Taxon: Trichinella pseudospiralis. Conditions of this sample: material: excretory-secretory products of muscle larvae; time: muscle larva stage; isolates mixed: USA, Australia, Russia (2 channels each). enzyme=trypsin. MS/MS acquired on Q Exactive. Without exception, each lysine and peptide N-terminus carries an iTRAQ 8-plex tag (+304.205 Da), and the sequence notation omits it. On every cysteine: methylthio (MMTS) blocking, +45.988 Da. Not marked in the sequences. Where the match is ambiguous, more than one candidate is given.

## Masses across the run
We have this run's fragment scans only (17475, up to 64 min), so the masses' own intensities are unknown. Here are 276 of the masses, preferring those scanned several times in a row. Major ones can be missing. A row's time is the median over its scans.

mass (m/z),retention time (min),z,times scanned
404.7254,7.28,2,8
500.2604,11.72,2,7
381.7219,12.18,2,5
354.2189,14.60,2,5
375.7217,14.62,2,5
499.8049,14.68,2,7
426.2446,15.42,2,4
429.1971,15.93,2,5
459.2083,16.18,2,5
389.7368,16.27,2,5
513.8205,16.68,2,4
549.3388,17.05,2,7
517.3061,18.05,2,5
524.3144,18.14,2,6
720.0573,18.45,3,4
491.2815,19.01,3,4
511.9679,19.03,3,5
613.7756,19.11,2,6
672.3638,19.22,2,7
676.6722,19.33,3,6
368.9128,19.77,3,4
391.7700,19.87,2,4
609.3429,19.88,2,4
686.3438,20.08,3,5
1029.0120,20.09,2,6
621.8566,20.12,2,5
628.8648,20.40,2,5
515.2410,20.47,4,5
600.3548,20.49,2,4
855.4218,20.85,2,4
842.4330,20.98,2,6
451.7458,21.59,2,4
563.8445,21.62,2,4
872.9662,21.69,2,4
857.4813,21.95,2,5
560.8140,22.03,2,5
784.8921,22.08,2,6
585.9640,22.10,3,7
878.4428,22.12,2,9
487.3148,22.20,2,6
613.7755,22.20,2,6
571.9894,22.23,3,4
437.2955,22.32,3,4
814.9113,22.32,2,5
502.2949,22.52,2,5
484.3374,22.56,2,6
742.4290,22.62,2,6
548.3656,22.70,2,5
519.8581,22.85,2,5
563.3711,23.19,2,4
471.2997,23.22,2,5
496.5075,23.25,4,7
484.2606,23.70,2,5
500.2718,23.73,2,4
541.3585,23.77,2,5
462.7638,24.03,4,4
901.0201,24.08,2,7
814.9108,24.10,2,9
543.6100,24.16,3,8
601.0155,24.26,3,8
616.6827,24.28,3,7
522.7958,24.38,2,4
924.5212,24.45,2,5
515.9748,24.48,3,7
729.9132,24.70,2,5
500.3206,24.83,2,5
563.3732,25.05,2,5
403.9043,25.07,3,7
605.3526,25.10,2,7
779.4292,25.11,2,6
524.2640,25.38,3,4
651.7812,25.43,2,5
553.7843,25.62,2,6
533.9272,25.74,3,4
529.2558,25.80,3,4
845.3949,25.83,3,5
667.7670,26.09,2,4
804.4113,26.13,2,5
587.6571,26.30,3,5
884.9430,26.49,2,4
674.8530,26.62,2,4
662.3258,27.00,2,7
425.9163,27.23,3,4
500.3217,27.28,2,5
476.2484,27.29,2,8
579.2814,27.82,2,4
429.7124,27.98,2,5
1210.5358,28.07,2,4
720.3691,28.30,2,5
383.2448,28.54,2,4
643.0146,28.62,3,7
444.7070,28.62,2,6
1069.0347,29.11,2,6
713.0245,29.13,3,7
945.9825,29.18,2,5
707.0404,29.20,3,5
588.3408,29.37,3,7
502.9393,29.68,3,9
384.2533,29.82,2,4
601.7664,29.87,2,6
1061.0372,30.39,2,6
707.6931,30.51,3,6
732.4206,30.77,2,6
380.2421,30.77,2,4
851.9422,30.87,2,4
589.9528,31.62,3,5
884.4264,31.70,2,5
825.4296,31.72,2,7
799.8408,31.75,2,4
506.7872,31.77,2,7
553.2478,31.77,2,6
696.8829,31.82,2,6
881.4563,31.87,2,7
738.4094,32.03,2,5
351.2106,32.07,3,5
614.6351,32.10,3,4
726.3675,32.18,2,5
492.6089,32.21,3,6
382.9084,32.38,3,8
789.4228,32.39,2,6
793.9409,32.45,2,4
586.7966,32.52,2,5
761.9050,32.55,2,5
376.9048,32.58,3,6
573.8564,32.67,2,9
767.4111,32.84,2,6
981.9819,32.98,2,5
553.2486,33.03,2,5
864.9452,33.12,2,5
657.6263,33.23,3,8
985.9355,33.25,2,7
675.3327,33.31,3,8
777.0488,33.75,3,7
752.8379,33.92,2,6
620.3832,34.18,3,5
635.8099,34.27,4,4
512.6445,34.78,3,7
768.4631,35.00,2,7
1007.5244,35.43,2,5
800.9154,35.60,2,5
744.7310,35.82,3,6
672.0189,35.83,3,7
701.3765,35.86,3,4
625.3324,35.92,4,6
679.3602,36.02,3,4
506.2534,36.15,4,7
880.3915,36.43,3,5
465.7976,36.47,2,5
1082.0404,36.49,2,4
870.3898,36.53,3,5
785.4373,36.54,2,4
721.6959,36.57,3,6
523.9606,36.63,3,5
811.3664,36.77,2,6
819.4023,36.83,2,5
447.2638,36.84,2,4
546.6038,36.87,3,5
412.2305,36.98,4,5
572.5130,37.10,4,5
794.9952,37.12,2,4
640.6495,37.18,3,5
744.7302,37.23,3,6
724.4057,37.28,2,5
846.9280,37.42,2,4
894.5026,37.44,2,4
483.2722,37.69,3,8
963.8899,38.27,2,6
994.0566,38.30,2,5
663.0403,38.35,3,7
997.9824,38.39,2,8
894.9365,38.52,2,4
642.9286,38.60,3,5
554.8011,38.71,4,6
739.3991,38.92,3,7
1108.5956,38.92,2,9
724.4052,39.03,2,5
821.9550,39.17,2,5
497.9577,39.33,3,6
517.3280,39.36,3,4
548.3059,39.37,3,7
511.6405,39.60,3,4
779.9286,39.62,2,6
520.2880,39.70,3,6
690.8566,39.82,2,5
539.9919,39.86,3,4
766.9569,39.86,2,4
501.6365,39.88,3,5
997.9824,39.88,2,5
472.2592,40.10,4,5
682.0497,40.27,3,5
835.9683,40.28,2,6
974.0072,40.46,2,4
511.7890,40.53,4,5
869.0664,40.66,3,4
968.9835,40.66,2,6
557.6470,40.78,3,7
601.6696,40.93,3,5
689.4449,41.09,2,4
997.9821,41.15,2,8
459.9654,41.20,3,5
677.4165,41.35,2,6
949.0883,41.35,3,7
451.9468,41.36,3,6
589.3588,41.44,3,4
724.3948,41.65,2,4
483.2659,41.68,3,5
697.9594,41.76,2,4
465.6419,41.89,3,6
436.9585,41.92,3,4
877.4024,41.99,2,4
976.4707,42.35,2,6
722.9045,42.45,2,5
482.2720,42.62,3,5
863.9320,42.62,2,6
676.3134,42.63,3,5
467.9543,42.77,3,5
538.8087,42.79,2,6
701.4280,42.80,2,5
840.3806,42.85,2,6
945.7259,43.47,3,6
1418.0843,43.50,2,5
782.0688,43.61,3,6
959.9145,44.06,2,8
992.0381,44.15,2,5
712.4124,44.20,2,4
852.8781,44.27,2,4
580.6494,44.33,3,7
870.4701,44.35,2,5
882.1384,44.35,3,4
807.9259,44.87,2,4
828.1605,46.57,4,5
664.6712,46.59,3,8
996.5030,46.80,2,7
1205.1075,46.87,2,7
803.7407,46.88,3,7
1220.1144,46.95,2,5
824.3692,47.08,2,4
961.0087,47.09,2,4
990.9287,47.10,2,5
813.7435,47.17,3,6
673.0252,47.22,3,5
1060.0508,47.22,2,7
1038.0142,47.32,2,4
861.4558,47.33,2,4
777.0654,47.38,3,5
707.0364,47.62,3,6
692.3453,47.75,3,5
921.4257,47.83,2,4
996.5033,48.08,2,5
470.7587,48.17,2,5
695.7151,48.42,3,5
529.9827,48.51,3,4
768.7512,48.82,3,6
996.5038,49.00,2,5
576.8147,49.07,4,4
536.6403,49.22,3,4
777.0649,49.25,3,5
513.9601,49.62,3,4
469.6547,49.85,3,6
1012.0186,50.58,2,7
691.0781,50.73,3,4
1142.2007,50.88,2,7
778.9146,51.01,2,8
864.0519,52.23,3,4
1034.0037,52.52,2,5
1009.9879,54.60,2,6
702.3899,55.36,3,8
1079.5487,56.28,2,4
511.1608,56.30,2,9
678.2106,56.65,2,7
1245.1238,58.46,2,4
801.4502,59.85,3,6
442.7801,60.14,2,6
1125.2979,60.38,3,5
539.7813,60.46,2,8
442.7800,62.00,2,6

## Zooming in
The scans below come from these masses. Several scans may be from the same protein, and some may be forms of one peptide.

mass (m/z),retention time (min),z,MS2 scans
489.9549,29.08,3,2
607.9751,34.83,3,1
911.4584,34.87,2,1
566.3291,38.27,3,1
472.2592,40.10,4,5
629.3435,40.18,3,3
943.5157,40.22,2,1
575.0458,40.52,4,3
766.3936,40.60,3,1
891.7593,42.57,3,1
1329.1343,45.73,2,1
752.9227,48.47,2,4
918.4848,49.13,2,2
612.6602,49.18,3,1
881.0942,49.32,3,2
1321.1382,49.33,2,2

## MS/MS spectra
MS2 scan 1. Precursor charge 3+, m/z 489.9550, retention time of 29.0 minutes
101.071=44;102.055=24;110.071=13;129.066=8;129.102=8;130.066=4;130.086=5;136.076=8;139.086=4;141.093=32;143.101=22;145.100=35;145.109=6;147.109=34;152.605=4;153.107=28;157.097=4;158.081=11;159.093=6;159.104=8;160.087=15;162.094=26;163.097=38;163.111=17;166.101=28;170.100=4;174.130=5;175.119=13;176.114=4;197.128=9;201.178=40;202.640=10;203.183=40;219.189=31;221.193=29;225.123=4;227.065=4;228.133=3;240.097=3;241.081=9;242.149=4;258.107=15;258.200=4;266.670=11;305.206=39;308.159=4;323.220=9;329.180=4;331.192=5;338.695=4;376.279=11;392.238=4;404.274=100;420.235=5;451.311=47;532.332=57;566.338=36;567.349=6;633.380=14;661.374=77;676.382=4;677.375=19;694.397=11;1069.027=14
First choice: VQELQDK [highly likely, 90%]
Protein: Apolipoprotein A-I (APOA1, P15497, Bos taurus), a common contaminant
Fragment assignments:
- 404.274: b(1)
- 661.374: b(3)
- 532.332: b(2)
- 451.311: y(1)
- 305.206: intact tag
- 566.338: y(2)
- 102.055: Imm-E
- 677.375: y(3)-NH3
- 633.380: a(3)
- 694.397: y(3)
- 376.279: a(1)
- 338.695: y(3)-H2O++
- 676.382: y(3)-H2O

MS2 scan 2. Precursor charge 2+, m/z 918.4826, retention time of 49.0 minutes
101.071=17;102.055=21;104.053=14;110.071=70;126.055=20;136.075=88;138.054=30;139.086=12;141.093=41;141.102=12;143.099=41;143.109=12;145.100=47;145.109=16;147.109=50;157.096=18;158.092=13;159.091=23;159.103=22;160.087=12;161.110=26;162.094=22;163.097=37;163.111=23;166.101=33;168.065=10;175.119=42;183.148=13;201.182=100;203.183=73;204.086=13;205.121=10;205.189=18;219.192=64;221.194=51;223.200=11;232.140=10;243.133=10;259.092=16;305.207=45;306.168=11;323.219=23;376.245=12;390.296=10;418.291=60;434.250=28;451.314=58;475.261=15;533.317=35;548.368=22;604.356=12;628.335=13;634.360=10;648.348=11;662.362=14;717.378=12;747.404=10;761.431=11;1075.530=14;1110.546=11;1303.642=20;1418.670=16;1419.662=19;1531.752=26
First choice: LDEVTQELEATQR [almost certain, 99%]
Protein: Paramyosin (unc-15, A0A0V1FHT0)
Fragment assignments:
- 418.291: b(1)
- 175.119: y(1)
- 533.317: b(2)
- 102.055: Imm-E
- 1303.642: y(11)
- 1419.662: y(12) isotope
- 101.071: Imm-Q
- 1418.670: y(12)
- 475.261: y(4)
- 1075.530: y(9)
- 662.362: b(3)
- 158.092: y(1)-NH3
- 717.378: y(6)
- 761.431: b(4)
- 634.360: a(3)
- 390.296: a(1)

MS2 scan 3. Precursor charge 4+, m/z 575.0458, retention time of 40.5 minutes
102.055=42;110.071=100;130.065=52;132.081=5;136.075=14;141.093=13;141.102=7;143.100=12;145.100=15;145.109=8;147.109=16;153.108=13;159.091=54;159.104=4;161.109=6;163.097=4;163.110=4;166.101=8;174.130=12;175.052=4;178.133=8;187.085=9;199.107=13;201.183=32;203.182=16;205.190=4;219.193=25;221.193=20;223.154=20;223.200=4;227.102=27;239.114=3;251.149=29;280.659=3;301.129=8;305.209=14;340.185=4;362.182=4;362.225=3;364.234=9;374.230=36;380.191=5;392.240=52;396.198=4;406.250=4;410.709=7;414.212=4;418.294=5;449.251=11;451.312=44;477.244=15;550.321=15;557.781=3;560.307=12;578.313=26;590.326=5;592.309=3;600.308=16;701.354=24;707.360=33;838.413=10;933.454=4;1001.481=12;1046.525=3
First choice: SWEPELHIYHTCK [almost certain, 99%]
Protein: Protein-L-isoaspartate(D-aspartate) O-methyltransferase (Pcmt1, A0A0V1FCW9)
Fragment assignments:
- 110.071: Imm-H
- 159.091: Imm-W
- 392.240: b(1)
- 451.312: y(1)
- 102.055: Imm-E
- 707.360: b(3)
- 251.149: LH internal
- 227.102: EP internal
- 578.313: b(2)
- 701.354: y(3)
- 223.154: LH-CO internal
- 600.308: y(2)
- 550.321: a(2)
- 136.075: Imm-Y
- 305.209: intact tag
- 199.107: EP-CO internal
- 560.307: b(2)-H2O
- 1001.481: y(5)
- 838.413: y(4)
- 410.709: y(4)-H2O++
- 380.191: ELH internal
- 590.326: PELHI internal
- 933.454: b(5)
- 340.185: PEL internal
- 414.212: HIY internal
- 1046.525: b(6)
- 557.781: y(6)++

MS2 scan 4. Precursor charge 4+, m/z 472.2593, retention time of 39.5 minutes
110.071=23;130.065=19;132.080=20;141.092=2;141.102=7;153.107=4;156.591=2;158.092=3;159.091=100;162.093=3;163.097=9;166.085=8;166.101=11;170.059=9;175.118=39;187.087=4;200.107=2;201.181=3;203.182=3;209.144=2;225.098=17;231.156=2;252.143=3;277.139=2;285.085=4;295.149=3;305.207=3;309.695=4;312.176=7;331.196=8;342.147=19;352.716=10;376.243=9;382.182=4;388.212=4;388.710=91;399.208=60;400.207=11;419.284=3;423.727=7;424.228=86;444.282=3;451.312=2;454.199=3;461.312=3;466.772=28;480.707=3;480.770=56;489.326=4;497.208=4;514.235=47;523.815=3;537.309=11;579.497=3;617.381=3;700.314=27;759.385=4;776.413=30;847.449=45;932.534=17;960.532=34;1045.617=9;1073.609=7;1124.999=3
First choice: RAEDALLLWN[Deamidated]SHR [highly likely, 90%]
Protein: Uncharacterized protein (T4B_3451, A0A0V1IHH8)
Fragment assignments:
- 159.091: Imm-W
- 388.710: b(4)++
- 424.228: b(5)++
- 399.208: y(3)
- 480.770: b(6)++
- 514.235: y(4)
- 847.449: b(5)
- 175.118: y(1)
- 960.532: b(6)
- 776.413: b(4)
- 700.314: y(5)
- 110.071: Imm-H
- 342.147: y(5)-NH3++
- 932.534: a(6)
- 225.098: SH internal
- 537.309: b(7)++
- 1045.617: a(7)
- 331.196: b(3)++
- 312.176: y(2)
- 1073.609: b(7)
- 382.182: y(3)-NH3
- 759.385: b(4)-NH3
- 497.208: y(4)-NH3
- 295.149: y(2)-NH3
- 158.092: y(1)-NH3
- 461.312: b(1)
- 305.207: intact tag
- 200.107: y(3)++
- 231.156: b(1)++
- 156.591: y(2)++

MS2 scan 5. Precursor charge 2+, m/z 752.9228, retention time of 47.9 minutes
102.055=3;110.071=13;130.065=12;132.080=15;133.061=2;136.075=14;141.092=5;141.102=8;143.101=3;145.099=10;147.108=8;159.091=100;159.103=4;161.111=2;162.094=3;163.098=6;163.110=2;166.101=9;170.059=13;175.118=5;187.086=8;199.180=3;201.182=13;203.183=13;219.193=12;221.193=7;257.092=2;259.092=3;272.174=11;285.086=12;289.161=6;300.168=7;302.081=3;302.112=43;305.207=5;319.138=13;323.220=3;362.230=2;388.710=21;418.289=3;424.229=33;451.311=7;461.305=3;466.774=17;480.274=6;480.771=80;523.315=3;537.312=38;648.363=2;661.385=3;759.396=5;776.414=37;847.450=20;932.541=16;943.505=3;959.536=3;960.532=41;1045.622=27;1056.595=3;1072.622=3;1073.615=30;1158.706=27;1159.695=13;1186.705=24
Relative to scan 4, the neutral mass is about 381.18 Da lighter. Shared peaks include scan 4's b(1), b(4), b(5), b(5)++, b(6), b(6)++, b(7) and b(7)++. Moved by the same mass: scan 4's y(4) to 133.061 (y(1) here), y(5) to 319.138 (y(2) here).
First choice: RAEDALLLWN [almost certain, 99%]
Protein: Uncharacterized protein (T4B_3451, A0A0V1IHH8)
Fragment assignments:
- 159.091: Imm-W
- 480.771: b(6)++
- 302.112: y(2)-NH3
- 960.532: b(6)
- 537.312: b(7)++
- 776.414: b(4)
- 424.229: b(5)++
- 1073.615: b(7)
- 1045.622: a(7)
- 1158.706: a(8)
- 1186.705: b(8)
- 847.450: b(5)
- 932.541: a(6)
- 319.138: y(2)
- 272.174: LW-CO internal
- 300.168: LW internal
- 1056.595: b(7)-NH3
- 461.305: b(1)
- 943.505: b(6)-NH3
- 661.385: b(3)
- 102.055: Imm-E
- 133.061: y(1)

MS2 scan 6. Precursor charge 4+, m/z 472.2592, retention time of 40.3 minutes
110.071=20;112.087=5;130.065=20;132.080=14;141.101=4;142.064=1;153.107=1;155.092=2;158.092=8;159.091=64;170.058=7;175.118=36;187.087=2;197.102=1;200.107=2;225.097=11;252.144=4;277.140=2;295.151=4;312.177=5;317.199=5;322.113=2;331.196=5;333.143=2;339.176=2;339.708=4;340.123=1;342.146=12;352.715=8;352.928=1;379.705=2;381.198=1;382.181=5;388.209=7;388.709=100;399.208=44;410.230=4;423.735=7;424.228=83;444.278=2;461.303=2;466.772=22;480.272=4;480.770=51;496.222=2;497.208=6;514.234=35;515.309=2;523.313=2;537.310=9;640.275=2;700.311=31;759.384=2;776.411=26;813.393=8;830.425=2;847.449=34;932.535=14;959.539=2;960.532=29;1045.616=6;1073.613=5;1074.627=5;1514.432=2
The same precursor as scan 4. The peaks in common include that scan's b(7), b(7)++, y(1), y(2), y(3), y(3)++, y(4) and y(5).
First choice: RAEDALLLWN[Deamidated]SHR [almost certain, 99%]
Protein: Uncharacterized protein (T4B_3451, A0A0V1IHH8)
Fragment assignments:
- 388.709: b(4)++
- 424.228: b(5)++
- 159.091: Imm-W
- 480.770: b(6)++
- 399.208: y(3)
- 175.118: y(1)
- 514.234: y(4)
- 847.449: b(5)
- 700.311: y(5)
- 960.532: b(6)
- 776.411: b(4)
- 110.071: Imm-H
- 932.535: a(6)
- 342.146: y(5)-NH3++
- 225.097: SH internal
- 537.310: b(7)++
- 158.092: y(1)-NH3
- 813.393: y(6)
- 497.208: y(4)-NH3
- 1045.616: a(7)
- 331.196: b(3)++
- 382.181: y(3)-NH3
- 1073.613: b(7)
- 312.177: y(2)
- 112.087: Imm-R-NH3
- 295.151: y(2)-NH3
- 200.107: y(3)++
- 759.384: b(4)-NH3
- 322.113: N[Deamidated]SH-H2O internal
- 496.222: y(4)-H2O
- 379.705: b(4)-H2O++
- 830.425: b(5)-NH3
- 461.303: b(1)
- 381.198: y(3)-H2O
- 197.102: SH-CO internal
- 340.123: N[Deamidated]SH internal

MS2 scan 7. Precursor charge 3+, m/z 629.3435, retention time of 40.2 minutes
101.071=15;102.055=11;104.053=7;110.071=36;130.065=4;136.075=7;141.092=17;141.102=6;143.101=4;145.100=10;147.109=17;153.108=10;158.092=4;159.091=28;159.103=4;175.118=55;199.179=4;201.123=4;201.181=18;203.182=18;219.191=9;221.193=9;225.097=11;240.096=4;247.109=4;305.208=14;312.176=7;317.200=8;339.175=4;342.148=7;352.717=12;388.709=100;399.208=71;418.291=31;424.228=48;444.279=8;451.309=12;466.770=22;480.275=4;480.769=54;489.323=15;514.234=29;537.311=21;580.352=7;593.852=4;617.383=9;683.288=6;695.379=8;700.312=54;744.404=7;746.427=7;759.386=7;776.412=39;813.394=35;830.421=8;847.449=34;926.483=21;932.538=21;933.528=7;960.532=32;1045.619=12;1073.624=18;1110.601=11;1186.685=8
The same neutral mass as scan 4, at another charge. Recurring here: scan 4's b(6)++, b(7), b(7)++, y(1), y(2), y(3), y(4) and y(5).
First choice: RAEDALLLWN[Deamidated]SHR [almost certain, 99%]
Protein: Uncharacterized protein (T4B_3451, A0A0V1IHH8)
Fragment assignments:
- 388.709: b(4)++
- 399.208: y(3)
- 175.118: y(1)
- 480.769: b(6)++
- 700.312: y(5)
- 424.228: b(5)++
- 776.412: b(4)
- 110.071: Imm-H
- 813.394: y(6)
- 847.449: b(5)
- 960.532: b(6)
- 514.234: y(4)
- 159.091: Imm-W
- 932.538: a(6)
- 537.311: b(7)++
- 926.483: y(7)
- 1073.624: b(7)
- 305.208: intact tag
- 1045.619: a(7)
- 102.055: Imm-E
- 1110.601: y(9)
- 225.097: SH internal
- 830.421: b(5)-NH3
- 1186.685: b(8)
- 759.386: b(4)-NH3
- 342.148: y(5)-NH3++
- 312.176: y(2)
- 744.404: b(10)++
- 683.288: y(5)-NH3
- 158.092: y(1)-NH3
- 593.852: b(8)++

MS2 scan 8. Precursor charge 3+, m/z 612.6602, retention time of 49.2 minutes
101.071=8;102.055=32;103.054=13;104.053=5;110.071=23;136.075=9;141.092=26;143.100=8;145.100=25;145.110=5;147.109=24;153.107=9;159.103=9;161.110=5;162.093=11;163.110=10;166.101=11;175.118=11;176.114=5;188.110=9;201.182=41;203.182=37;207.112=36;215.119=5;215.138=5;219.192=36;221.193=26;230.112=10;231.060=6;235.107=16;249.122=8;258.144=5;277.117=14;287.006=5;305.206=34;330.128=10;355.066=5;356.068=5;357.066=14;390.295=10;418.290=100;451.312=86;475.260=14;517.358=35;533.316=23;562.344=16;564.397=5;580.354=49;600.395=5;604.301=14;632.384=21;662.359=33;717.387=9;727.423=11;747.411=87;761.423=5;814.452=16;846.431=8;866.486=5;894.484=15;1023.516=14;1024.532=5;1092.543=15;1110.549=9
The same neutral mass as scan 2, in a different charge state and at about the same time. Recurring here: scan 2's b(1), b(2), b(3), b(4), y(1), y(4) and y(6).
First choice: LDEVTQELEATQR [almost certain, 99%]
Protein: Paramyosin (unc-15, A0A0V1FHT0)
Fragment assignments:
- 418.290: b(1)
- 662.359: b(3)
- 102.055: Imm-E
- 533.316: b(2)
- 475.260: y(4)
- 604.301: y(5)
- 175.118: y(1)
- 390.295: a(1)
- 717.387: y(6)
- 846.431: y(7)
- 101.071: Imm-Q
- 761.423: b(4)

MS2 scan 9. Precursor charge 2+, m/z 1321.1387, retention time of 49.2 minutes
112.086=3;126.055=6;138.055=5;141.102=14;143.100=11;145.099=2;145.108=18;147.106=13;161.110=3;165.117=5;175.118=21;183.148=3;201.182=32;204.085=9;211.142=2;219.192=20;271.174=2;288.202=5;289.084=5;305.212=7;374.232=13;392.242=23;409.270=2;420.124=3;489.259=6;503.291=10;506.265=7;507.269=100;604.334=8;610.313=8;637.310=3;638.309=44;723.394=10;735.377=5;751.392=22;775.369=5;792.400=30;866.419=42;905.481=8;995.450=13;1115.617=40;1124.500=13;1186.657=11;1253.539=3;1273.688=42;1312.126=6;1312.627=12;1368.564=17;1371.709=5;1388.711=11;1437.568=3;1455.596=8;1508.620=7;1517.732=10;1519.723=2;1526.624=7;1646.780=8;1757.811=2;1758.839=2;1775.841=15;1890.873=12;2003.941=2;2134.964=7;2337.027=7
First choice: SDMIDEEEDSAPLIGMTGGTLR [almost certain, 99%]
Protein: a variant or close relative of Uncharacterized protein (T4B_3451, A0A0V1IHH8)
Fragment assignments:
- 507.269: b(2)
- 638.309: b(3)
- 1273.688: y(13)
- 866.419: b(5)
- 1115.617: y(11)
- 792.400: y(8)
- 392.242: b(1)
- 751.392: b(4)
- 175.118: y(1)
- 1368.564: b(9)
- 1775.841: y(17)
- 995.450: b(6)
- 1124.500: b(7)
- 1890.873: y(18)
- 1312.627: parent-NH3++
- 1388.711: y(14)
- 1186.657: y(12)
- 1517.732: y(15)
- 503.291: y(5)
- 723.394: a(4)
- 604.334: y(6)
- 1455.596: b(10)
- 1646.780: y(16)
- 610.313: a(3)
- 905.481: y(9)
- 1508.620: b(11)-H2O
- 1526.624: b(11)
- 305.212: intact tag
- 2134.964: y(20)
- 1312.126: parent-H2O++
- 489.259: b(2)-H2O
- 288.202: y(2)
- 735.377: y(7)
- 775.369: y(8)-NH3
- 1437.568: b(10)-H2O
- 112.086: Imm-R-NH3
- 1253.539: b(8)
- 183.148: PL-CO internal
- 211.142: PL internal
- 2003.941: y(19)
- 271.174: y(2)-NH3
- 1757.811: y(17)-H2O

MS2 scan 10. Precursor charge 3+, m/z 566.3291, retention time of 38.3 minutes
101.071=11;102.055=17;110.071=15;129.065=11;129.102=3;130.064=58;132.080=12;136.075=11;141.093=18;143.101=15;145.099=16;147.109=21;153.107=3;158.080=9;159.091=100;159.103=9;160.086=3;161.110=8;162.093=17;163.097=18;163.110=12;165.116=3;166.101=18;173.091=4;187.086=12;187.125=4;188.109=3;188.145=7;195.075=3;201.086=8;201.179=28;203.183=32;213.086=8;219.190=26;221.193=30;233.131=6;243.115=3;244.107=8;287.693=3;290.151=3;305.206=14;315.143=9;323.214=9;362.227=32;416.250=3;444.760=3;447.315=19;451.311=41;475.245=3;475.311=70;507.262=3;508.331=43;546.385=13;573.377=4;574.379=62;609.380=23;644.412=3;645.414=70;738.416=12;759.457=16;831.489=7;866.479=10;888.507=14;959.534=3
First choice: GLVAWGAETGK [almost certain, 99%]
Protein: Plancitoxin-1 (T4D_6128, A0A0V1G0P1)
Fragment assignments:
- 159.091: Imm-W
- 475.311: b(2)
- 645.414: b(4)
- 574.379: b(3)
- 508.331: y(2)
- 451.311: y(1)
- 362.227: b(1)
- 609.380: y(3)
- 447.315: a(2)
- 102.055: Imm-E
- 888.507: b(6)
- 305.206: intact tag
- 546.385: a(3)
- 738.416: y(4)
- 129.065: GA internal
- 101.071: GA-CO internal
- 866.479: y(6)
- 201.086: AE internal
- 244.107: WG internal
- 831.489: b(5)
- 173.091: AE-CO internal
- 959.534: b(7)

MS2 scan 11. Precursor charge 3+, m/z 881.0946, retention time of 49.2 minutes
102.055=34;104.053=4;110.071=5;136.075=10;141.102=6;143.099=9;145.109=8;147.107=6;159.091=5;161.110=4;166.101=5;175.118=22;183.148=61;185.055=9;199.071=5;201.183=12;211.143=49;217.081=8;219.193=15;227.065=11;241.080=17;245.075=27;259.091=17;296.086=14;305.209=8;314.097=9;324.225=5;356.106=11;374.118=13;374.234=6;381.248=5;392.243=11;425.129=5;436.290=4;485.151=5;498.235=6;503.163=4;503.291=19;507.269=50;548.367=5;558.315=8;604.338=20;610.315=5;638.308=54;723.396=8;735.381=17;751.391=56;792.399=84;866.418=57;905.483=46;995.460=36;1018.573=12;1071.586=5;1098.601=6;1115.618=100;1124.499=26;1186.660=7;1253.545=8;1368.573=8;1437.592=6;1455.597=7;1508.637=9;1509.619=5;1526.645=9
Same neutral mass as scan 9, at another charge and at about the same time. Recurring here: scan 9's y(1), y(5), y(6), y(7), y(8), y(9), y(11) and y(12).
First choice: SDMIDEEEDSAPLIGMTGGTLR [almost certain, 99%]
Protein: a variant or close relative of Uncharacterized protein (T4B_3451, A0A0V1IHH8)
Fragment assignments:
- 1115.618: y(11)
- 792.399: y(8)
- 183.148: PL-CO internal
- 866.418: b(5)
- 751.391: b(4)
- 638.308: b(3)
- 507.269: b(2)
- 211.143: PL internal
- 905.483: y(9)
- 995.460: b(6)
- 102.055: Imm-E
- 245.075: DE internal
- 1124.499: b(7)
- 175.118: y(1)
- 604.338: y(6)
- 503.291: y(5)
- 259.091: EE internal
- 735.381: y(7)
- 241.080: EE-H2O internal
- 374.118: DEE internal
- 1018.573: y(10)
- 227.065: DE-H2O internal
- 356.106: DEE-H2O internal
- 392.243: b(1)
- 1526.645: b(11)
- 1508.637: b(11)-H2O
- 558.315: y(11)++
- 305.209: intact tag
- 1368.573: b(9)
- 723.396: a(4)
- 217.081: DE-CO internal
- 1253.545: b(8)
- 1455.597: b(10)
- 1186.660: y(12)
- 1437.592: b(10)-H2O
- 1098.601: y(11)-NH3
- 381.248: PLIG internal
- 324.225: PLI internal
- 610.315: a(3)
- 503.163: DEEE internal
- 104.053: Imm-M

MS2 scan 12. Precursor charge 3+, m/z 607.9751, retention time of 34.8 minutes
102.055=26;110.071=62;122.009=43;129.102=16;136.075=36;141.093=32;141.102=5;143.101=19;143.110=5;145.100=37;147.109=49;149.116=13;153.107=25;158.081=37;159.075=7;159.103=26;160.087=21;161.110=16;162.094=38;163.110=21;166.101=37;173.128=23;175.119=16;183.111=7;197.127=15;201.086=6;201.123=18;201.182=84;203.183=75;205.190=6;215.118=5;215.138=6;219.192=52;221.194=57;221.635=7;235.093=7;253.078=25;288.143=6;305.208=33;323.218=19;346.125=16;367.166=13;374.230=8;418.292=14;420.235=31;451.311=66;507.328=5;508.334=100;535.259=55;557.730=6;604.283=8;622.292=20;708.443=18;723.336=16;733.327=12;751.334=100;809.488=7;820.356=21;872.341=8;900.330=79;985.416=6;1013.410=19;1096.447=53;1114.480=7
First choice: DDSECLTVTGK [almost certain, 99%]
Protein: Protein-L-isoaspartate(D-aspartate) O-methyltransferase (Pcmt1, A0A0V1FCW9)
Fragment assignments:
- 751.334: b(4)
- 508.334: y(2)
- 900.330: b(5)
- 451.311: y(1)
- 535.259: b(2)
- 1096.447: b(7)-H2O
- 305.208: intact tag
- 420.235: b(1)
- 102.055: Imm-E
- 622.292: b(3)
- 1013.410: b(6)
- 708.443: y(4)
- 723.336: a(4)
- 733.327: b(4)-H2O
- 604.283: b(3)-H2O
- 809.488: y(5)
- 985.416: a(6)

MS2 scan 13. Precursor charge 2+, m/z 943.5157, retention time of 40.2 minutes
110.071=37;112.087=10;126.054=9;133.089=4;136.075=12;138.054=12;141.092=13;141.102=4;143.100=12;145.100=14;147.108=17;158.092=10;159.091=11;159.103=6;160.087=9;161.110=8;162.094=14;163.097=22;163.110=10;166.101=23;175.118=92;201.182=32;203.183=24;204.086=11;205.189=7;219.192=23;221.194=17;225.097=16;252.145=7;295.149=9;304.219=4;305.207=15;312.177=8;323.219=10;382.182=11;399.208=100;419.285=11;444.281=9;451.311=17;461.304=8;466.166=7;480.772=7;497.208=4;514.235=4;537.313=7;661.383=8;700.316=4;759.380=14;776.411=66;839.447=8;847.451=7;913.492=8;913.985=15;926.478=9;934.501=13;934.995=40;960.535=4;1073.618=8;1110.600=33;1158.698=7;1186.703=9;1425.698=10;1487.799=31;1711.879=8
The same neutral mass as scan 7, in a different charge state and at about the same time. Recurring here: scan 7's b(8), y(1), y(2), y(3), y(4), y(5), y(7) and y(9).
First choice: RAEDALLLWN[Deamidated]SHR [almost certain, 99%]
Protein: Uncharacterized protein (T4B_3451, A0A0V1IHH8)
Fragment assignments:
- 399.208: y(3)
- 175.118: y(1)
- 776.411: b(4)
- 934.995: parent-NH3++
- 110.071: Imm-H
- 1110.600: y(9)
- 1487.799: b(10)
- 225.097: SH internal
- 759.380: b(4)-NH3
- 934.501: parent-H2O++
- 159.091: Imm-W
- 382.182: y(3)-NH3
- 1425.698: y(12)
- 158.092: y(1)-NH3
- 112.087: Imm-R-NH3
- 1186.703: b(8)
- 295.149: y(2)-NH3
- 926.478: y(7)
- 1711.879: b(12)
- 312.177: y(2)
- 461.304: b(1)
- 1073.618: b(7)
- 661.383: b(3)
- 537.313: b(7)++
- 847.451: b(5)
- 480.772: b(6)++
- 514.235: y(4)
- 497.208: y(4)-NH3
- 960.535: b(6)
- 700.316: y(5)

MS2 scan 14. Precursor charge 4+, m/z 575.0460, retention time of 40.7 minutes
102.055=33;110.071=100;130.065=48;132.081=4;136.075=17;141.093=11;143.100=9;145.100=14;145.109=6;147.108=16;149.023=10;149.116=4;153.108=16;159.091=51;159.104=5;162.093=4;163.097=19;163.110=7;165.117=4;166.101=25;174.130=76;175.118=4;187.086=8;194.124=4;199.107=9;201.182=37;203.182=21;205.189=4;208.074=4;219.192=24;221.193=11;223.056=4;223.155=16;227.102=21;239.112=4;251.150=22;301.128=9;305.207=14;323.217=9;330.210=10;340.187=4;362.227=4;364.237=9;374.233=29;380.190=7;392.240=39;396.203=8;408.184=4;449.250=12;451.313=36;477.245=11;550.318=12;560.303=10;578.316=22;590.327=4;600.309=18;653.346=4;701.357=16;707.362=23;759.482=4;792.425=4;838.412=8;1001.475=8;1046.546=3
Same precursor as scan 3 and at about the same time. Shared peaks include scan 3's b(2), b(3), b(6), y(1), y(2), y(3), y(4) and y(5).
First choice: SWEPELHIYHTCK [almost certain, 99%]
Protein: Protein-L-isoaspartate(D-aspartate) O-methyltransferase (Pcmt1, A0A0V1FCW9)
Fragment assignments:
- 110.071: Imm-H
- 159.091: Imm-W
- 392.240: b(1)
- 451.313: y(1)
- 102.055: Imm-E
- 707.362: b(3)
- 578.316: b(2)
- 600.309: y(2)
- 136.075: Imm-Y
- 701.357: y(3)
- 305.207: intact tag
- 550.318: a(2)
- 477.245: PELH internal
- 560.303: b(2)-H2O
- 838.412: y(4)
- 1001.475: y(5)
- 380.190: ELH internal
- 590.327: PELHI internal
- 1046.546: b(6)

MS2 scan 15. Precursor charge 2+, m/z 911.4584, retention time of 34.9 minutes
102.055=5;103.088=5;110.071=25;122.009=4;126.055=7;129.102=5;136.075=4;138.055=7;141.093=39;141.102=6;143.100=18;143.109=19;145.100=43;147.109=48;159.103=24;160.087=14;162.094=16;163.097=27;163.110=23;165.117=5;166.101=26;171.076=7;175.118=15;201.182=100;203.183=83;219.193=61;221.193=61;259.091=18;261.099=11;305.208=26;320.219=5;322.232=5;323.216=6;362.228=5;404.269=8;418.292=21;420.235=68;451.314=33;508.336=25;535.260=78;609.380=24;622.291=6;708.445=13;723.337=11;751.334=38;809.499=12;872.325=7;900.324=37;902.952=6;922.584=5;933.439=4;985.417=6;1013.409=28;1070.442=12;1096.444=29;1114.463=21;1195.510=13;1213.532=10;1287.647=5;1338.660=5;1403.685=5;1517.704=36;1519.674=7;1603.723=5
The same neutral mass as scan 12, at another charge and at about the same time. Shared peaks include that scan's b(3), b(4), b(5), b(6), y(1), y(2), y(4) and y(5).
First choice: DDSECLTVTGK [almost certain, 99%]
Protein: Protein-L-isoaspartate(D-aspartate) O-methyltransferase (Pcmt1, A0A0V1FCW9)
Fragment assignments:
- 535.260: b(2)
- 420.235: b(1)
- 751.334: b(4)
- 900.324: b(5)
- 451.314: y(1)
- 1096.444: b(7)-H2O
- 1013.409: b(6)
- 305.208: intact tag
- 508.336: y(2)
- 609.380: y(3)
- 1114.463: b(7)
- 1195.510: b(8)-H2O
- 708.445: y(4)
- 809.499: y(5)
- 723.337: a(4)
- 1213.532: b(8)
- 985.417: a(6)
- 622.291: b(3)
- 902.952: parent-NH3++
- 102.055: Imm-E
- 1287.647: y(9)
- 922.584: y(6)

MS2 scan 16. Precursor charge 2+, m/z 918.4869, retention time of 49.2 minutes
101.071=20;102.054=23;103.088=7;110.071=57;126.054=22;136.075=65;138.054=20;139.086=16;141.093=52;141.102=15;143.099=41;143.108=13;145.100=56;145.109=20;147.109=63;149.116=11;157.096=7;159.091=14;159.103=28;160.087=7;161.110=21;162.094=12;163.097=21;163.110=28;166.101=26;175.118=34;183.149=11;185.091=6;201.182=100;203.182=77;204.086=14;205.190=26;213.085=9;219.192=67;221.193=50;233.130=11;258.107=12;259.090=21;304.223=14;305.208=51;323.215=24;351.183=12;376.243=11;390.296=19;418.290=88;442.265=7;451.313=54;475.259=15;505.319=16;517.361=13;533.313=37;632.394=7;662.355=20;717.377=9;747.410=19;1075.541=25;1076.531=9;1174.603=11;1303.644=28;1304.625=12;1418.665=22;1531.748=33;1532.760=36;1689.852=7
The same neutral mass as scan 8, at another charge and at about the same time. Recurring here: that scan's b(1), b(2), b(3), y(1), y(4) and y(6).
First choice: LDEVTQELEATQR [almost certain, 99%]
Protein: Paramyosin (unc-15, A0A0V1FHT0)
Fragment assignments:
- 418.290: b(1)
- 533.313: b(2)
- 175.118: y(1)
- 1303.644: y(11)
- 1075.541: y(9)
- 102.054: Imm-E
- 1418.665: y(12)
- 662.355: b(3)
- 101.071: Imm-Q
- 390.296: a(1)
- 505.319: a(2)
- 475.259: y(4)
- 1174.603: y(10)
- 717.377: y(6)

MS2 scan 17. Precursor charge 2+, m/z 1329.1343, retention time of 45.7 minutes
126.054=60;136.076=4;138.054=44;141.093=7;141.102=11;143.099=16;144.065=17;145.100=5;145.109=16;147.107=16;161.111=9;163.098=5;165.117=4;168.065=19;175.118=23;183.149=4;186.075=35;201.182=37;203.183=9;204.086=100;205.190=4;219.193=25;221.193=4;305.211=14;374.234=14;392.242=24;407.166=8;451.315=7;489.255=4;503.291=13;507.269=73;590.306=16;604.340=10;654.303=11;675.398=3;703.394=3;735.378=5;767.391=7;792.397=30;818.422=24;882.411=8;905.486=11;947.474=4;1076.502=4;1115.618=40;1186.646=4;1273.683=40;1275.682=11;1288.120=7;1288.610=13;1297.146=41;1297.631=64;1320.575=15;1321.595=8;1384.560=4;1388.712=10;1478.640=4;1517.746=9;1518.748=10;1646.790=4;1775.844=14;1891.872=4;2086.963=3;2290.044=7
Relative to scan 9, this peptide measures about 15.99 Da heavier. The peaks in common include scan 9's y(9), y(11), y(12), y(13), y(14), y(15), y(16) and y(17). Shifted by that mass: scan 9's b(3) to 654.303, b(4) to 767.391, b(5) to 882.411, b(9) to 1384.560.
First choice: SDM[Oxidation]IDEEEDSAPLIGMTGGTLR [almost certain, 99%]
Protein: a variant or close relative of Uncharacterized protein (T4B_3451, A0A0V1IHH8)
Fragment assignments:
- 507.269: b(2)
- 1273.683: y(13)
- 1115.618: y(11)
- 792.397: y(8)
- 392.242: b(1)
- 175.118: y(1)
- 590.306: b(3)-CH4SO
- 1320.575: b(9)-CH4SO
- 1775.844: y(17)
- 305.211: intact tag
- 503.291: y(5)
- 905.486: y(9)
- 654.303: b(3)
- 1388.712: y(14)
- 604.340: y(6)
- 1518.748: y(15) isotope
- 1517.746: y(15)
- 882.411: b(5)
- 767.391: b(4)
- 735.378: y(7)
- 1384.560: b(9)
- 1478.640: b(11)-CH4SO
- 1646.790: y(16)
- 489.255: b(2)-H2O
- 1186.646: y(12)
- 1076.502: b(7)-CH4SO
- 703.394: b(4)-CH4SO

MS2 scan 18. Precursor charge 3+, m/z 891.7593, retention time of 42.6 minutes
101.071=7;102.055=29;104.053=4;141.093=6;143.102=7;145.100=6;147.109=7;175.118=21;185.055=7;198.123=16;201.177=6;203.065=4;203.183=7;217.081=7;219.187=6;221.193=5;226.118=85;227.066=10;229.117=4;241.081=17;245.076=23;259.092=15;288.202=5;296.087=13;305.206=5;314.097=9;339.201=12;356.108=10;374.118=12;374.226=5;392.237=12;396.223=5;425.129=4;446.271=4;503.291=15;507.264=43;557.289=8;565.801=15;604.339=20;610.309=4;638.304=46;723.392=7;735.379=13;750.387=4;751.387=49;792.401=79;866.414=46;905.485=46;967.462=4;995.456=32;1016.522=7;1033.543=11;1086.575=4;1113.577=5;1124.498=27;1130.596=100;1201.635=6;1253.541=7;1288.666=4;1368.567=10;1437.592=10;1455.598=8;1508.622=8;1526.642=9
Against scan 17, the neutral mass is about 16.00 Da heavier. Recurring here: scan 17's b(1), b(2), y(1), y(5) and y(6).
First choice: SDMIDEEEDSAP[Oxidation]LIGM[Oxidation]TGGTLR [almost certain, 99%]
Protein: a variant or close relative of Uncharacterized protein (T4B_3451, A0A0V1IHH8)
Fragment assignments:
- 1130.596: y(11)-NH3
- 751.387: b(4)
- 866.414: b(5)
- 638.304: b(3)
- 507.264: b(2)
- 995.456: b(6)
- 102.055: Imm-E
- 1124.498: b(7)
- 245.076: DE internal
- 175.118: y(1)
- 604.339: y(6)
- 241.081: EE-H2O internal
- 503.291: y(5)
- 565.801: y(11)-NH3++
- 259.092: EE internal
- 392.237: b(1)
- 374.118: DEE internal
- 356.108: DEE-H2O internal
- 227.066: DE-H2O internal
- 1368.567: b(9)
- 1437.592: b(10)-H2O
- 1526.642: b(11)
- 1508.622: b(11)-H2O
- 1455.598: b(10)
- 1253.541: b(8)
- 723.392: a(4)
- 217.081: DE-CO internal
- 185.055: DS-H2O internal
- 1201.635: y(12)-NH3
- 288.202: y(2)
- 610.309: a(3)
- 104.053: Imm-M
- 1288.666: y(13)-NH3
- 229.117: ID internal
- 967.462: a(6)
- 446.271: y(4)
- 203.065: DS internal

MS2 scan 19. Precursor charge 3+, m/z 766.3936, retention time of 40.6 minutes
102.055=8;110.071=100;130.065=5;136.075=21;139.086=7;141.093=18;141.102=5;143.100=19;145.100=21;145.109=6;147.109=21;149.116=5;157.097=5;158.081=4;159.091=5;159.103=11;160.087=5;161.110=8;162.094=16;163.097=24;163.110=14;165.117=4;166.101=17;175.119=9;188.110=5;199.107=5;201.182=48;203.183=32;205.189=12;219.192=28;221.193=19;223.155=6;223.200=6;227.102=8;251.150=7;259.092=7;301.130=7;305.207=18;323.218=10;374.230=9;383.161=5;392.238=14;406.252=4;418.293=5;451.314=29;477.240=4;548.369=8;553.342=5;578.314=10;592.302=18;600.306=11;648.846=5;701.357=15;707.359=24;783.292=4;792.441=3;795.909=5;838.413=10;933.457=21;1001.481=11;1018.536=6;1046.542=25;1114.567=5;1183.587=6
Same neutral mass as scan 14, at another charge and at about the same time. The peaks in common include that scan's b(2), b(3), b(6), y(1), y(2), y(3), y(4) and y(5).
First choice: SWEPELHIYHTCK [almost certain, 99%]
Protein: Protein-L-isoaspartate(D-aspartate) O-methyltransferase (Pcmt1, A0A0V1FCW9)
Fragment assignments:
- 110.071: Imm-H
- 451.314: y(1)
- 1046.542: b(6)
- 707.359: b(3)
- 136.075: Imm-Y
- 933.457: b(5)
- 592.302: b(7)++
- 305.207: intact tag
- 701.357: y(3)
- 392.238: b(1)
- 600.306: y(2)
- 1001.481: y(5)
- 838.413: y(4)
- 578.314: b(2)
- 102.055: Imm-E
- 1018.536: a(6)
- 1183.587: b(7)
- 1114.567: y(6)
- 648.846: b(8)++
- 159.091: Imm-W
- 795.909: y(10)++
- 477.240: PELH internal

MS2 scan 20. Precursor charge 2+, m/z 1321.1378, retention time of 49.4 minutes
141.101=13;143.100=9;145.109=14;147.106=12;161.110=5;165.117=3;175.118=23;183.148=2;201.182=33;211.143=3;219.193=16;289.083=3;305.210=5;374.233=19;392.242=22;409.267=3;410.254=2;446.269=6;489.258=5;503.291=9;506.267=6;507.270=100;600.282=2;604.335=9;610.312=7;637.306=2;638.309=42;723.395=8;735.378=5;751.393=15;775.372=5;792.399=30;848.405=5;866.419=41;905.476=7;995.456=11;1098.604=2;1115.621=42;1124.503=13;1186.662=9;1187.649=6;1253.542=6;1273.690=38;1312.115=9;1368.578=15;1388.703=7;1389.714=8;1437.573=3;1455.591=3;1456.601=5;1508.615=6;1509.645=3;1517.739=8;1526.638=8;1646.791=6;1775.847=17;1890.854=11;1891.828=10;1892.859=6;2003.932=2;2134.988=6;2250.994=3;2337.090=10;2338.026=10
The same neutral mass as scan 11, in a different charge state and at about the same time. Recurring here: scan 11's y(1), y(5), y(6), y(7), y(8), y(9), y(11) and y(12).
First choice: SDMIDEEEDSAPLIGMTGGTLR [almost certain, 99%]
Protein: a variant or close relative of Uncharacterized protein (T4B_3451, A0A0V1IHH8)
Fragment assignments:
- 507.270: b(2)
- 638.309: b(3)
- 1115.621: y(11)
- 866.419: b(5)
- 1273.690: y(13)
- 792.399: y(8)
- 175.118: y(1)
- 392.242: b(1)
- 1775.847: y(17)
- 751.393: b(4)
- 1368.578: b(9)
- 1124.503: b(7)
- 995.456: b(6)
- 1890.854: y(18)
- 1312.115: parent-H2O++
- 1186.662: y(12)
- 604.335: y(6)
- 503.291: y(5)
- 723.395: a(4)
- 1517.739: y(15)
- 1389.714: y(14) isotope
- 1526.638: b(11)
- 905.476: y(9)
- 610.312: a(3)
- 1388.703: y(14)
- 1508.615: b(11)-H2O
- 446.269: y(4)
- 1646.791: y(16)
- 1253.542: b(8)
- 2134.988: y(20)
- 775.372: y(8)-NH3
- 489.258: b(2)-H2O
- 735.378: y(7)
- 1456.601: b(10) isotope
- 305.210: intact tag
- 848.405: b(5)-H2O
- 1455.591: b(10)
- 211.143: PL internal
- 1437.573: b(10)-H2O
- 1098.604: y(11)-NH3
- 2003.932: y(19)
- 183.148: PL-CO internal

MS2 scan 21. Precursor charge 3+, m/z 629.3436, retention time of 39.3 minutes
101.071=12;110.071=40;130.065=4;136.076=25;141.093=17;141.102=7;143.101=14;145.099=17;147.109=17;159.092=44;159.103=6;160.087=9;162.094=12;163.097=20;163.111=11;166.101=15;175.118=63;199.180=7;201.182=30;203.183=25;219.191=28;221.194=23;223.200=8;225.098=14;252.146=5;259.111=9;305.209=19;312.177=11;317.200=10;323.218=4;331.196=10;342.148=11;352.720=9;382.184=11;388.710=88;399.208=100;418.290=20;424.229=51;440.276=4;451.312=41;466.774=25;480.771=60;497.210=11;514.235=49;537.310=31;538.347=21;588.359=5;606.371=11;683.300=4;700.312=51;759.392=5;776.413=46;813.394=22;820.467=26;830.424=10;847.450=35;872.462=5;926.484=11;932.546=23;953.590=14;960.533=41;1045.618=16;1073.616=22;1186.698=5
The same precursor as scan 7. Shared peaks include that scan's b(8), y(1), y(2), y(3), y(4), y(5), y(6) and y(7).
First choice: RAEDALLLWN[Deamidated]SHR [almost certain, 99%]
Protein: Uncharacterized protein (T4B_3451, A0A0V1IHH8)
Fragment assignments:
- 399.208: y(3)
- 388.710: b(4)++
- 175.118: y(1)
- 480.771: b(6)++
- 424.229: b(5)++
- 700.312: y(5)
- 514.235: y(4)
- 776.413: b(4)
- 159.092: Imm-W
- 960.533: b(6)
- 110.071: Imm-H
- 847.450: b(5)
- 537.310: b(7)++
- 1073.616: b(7)
- 813.394: y(6)
- 305.209: intact tag
- 1045.618: a(7)
- 225.098: SH internal
- 497.210: y(4)-NH3
- 926.484: y(7)
- 312.177: y(2)
- 382.184: y(3)-NH3
- 342.148: y(5)-NH3++
- 331.196: b(3)++
- 830.424: b(5)-NH3
- 759.392: b(4)-NH3
- 1186.698: b(8)

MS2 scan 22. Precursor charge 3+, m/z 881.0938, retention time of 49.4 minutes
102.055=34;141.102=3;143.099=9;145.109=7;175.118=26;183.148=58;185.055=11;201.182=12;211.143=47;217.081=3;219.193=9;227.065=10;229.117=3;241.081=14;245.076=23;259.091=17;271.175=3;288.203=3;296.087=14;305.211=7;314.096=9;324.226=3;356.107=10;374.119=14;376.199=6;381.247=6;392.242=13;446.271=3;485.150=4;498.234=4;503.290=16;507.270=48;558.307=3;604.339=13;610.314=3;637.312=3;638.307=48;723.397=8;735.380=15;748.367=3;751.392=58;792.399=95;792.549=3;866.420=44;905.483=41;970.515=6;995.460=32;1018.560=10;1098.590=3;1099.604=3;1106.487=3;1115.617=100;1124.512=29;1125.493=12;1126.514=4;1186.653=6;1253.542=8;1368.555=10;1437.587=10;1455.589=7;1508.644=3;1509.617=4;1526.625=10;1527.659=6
Same neutral mass as scan 20, at another charge and at about the same time. Recurring here: that scan's y(4), y(5), y(6), y(7), y(8), y(9), y(11) and y(12).
First choice: SDMIDEEEDSAPLIGMTGGTLR [almost certain, 99%]
Protein: a variant or close relative of Uncharacterized protein (T4B_3451, A0A0V1IHH8)
Fragment assignments:
- 1115.617: y(11)
- 792.399: y(8)
- 751.392: b(4)
- 183.148: PL-CO internal
- 507.270: b(2)
- 638.307: b(3)
- 211.143: PL internal
- 866.420: b(5)
- 905.483: y(9)
- 102.055: Imm-E
- 995.460: b(6)
- 1124.512: b(7)
- 175.118: y(1)
- 245.076: DE internal
- 259.091: EE internal
- 503.290: y(5)
- 735.380: y(7)
- 241.081: EE-H2O internal
- 374.119: DEE internal
- 604.339: y(6)
- 392.242: b(1)
- 1125.493: y(21)++
- 1368.555: b(9)
- 227.065: DE-H2O internal
- 1526.625: b(11)
- 1437.587: b(10)-H2O
- 356.107: DEE-H2O internal
- 1018.560: y(10)
- 723.397: a(4)
- 1253.542: b(8)
- 1455.589: b(10)
- 305.211: intact tag
- 381.247: PLIG internal
- 1186.653: y(12)
- 217.081: DE-CO internal
- 446.271: y(4)
- 1508.644: b(11)-H2O
- 288.203: y(2)
- 610.314: a(3)
- 324.226: PLI internal
- 558.307: y(11)++
- 229.117: ID internal
- 271.175: y(2)-NH3
- 1098.590: y(11)-NH3
- 1106.487: b(7)-H2O

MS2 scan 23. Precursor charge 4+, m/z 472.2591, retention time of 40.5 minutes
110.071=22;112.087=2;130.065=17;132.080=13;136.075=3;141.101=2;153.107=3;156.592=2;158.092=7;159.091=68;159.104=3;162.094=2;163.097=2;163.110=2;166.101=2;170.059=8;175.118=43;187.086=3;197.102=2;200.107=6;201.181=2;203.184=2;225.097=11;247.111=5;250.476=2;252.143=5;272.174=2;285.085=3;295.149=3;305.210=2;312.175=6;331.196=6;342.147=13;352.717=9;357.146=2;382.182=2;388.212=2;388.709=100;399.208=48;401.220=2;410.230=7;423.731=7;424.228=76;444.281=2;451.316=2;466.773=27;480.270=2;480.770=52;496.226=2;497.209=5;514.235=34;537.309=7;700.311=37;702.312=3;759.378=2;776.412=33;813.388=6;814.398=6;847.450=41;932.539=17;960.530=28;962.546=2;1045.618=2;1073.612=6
Same precursor as scan 6 and at about the same time. Recurring here: scan 6's b(7)++, y(1), y(2), y(3), y(3)++, y(4), y(5) and y(6).
First choice: RAEDALLLWN[Deamidated]SHR [almost certain, 99%]
Protein: Uncharacterized protein (T4B_3451, A0A0V1IHH8)
Fragment assignments:
- 388.709: b(4)++
- 424.228: b(5)++
- 159.091: Imm-W
- 480.770: b(6)++
- 399.208: y(3)
- 175.118: y(1)
- 847.450: b(5)
- 700.311: y(5)
- 514.235: y(4)
- 776.412: b(4)
- 960.530: b(6)
- 110.071: Imm-H
- 932.539: a(6)
- 342.147: y(5)-NH3++
- 225.097: SH internal
- 537.309: b(7)++
- 158.092: y(1)-NH3
- 1073.612: b(7)
- 312.175: y(2)
- 813.388: y(6)
- 200.107: y(3)++
- 331.196: b(3)++
- 497.209: y(4)-NH3
- 295.149: y(2)-NH3
- 382.182: y(3)-NH3
- 1045.618: a(7)
- 112.087: Imm-R-NH3
- 496.226: y(4)-H2O
- 156.592: y(2)++
- 759.378: b(4)-NH3
- 197.102: SH-CO internal
- 305.210: intact tag

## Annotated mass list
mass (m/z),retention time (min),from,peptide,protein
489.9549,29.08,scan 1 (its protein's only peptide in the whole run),VQELQDK,"APOA1 of Bos taurus, a contaminant (rests on one peptide)"
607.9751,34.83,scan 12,DDSECLTVTGK,Pcmt1
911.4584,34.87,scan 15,DDSECLTVTGK,Pcmt1
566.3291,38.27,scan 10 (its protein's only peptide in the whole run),GLVAWGAETGK,Plancitoxin-1 (A0A0V1G0P1) (rests on one peptide)
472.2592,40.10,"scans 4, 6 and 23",RAEDALLLWN[Deamidated]SHR,Uncharacterized protein (A0A0V1IHH8)
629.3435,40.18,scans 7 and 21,RAEDALLLWN[Deamidated]SHR,Uncharacterized protein (A0A0V1IHH8)
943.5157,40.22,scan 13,RAEDALLLWN[Deamidated]SHR,Uncharacterized protein (A0A0V1IHH8)
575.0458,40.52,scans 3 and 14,SWEPELHIYHTCK,Pcmt1
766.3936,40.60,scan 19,SWEPELHIYHTCK,Pcmt1
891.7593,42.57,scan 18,SDMIDEEEDSAP[Oxidation]LIGM[Oxidation]TGGTLR,a variant or close relative of Uncharacterized protein (A0A0V1IHH8)
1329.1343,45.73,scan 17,SDM[Oxidation]IDEEEDSAPLIGMTGGTLR,a variant or close relative of Uncharacterized protein (A0A0V1IHH8)
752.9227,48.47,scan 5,RAEDALLLWN,Uncharacterized protein (A0A0V1IHH8)
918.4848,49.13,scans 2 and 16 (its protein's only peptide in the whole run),LDEVTQELEATQR,unc-15 (rests on one peptide)
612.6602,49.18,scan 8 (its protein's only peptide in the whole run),LDEVTQELEATQR,unc-15 (rests on one peptide)
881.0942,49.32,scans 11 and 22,SDMIDEEEDSAPLIGMTGGTLR,a variant or close relative of Uncharacterized protein (A0A0V1IHH8)
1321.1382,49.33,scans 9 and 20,SDMIDEEEDSAPLIGMTGGTLR,a variant or close relative of Uncharacterized protein (A0A0V1IHH8)

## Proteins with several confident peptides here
- Scans 3, 12, 14, 15 and 19: 2 peptides of Protein-L-isoaspartate(D-aspartate) O-methyltransferase (Pcmt1, A0A0V1FCW9). These scans cover residues 317-329 and 387-397 of its 511 residues.
- Scans 4, 5, 6, 7, 9, 11, 13, 17, 18, 20, 21, 22 and 23: 3 peptides of Uncharacterized protein (T4B_3451, A0A0V1IHH8) or of its close relatives.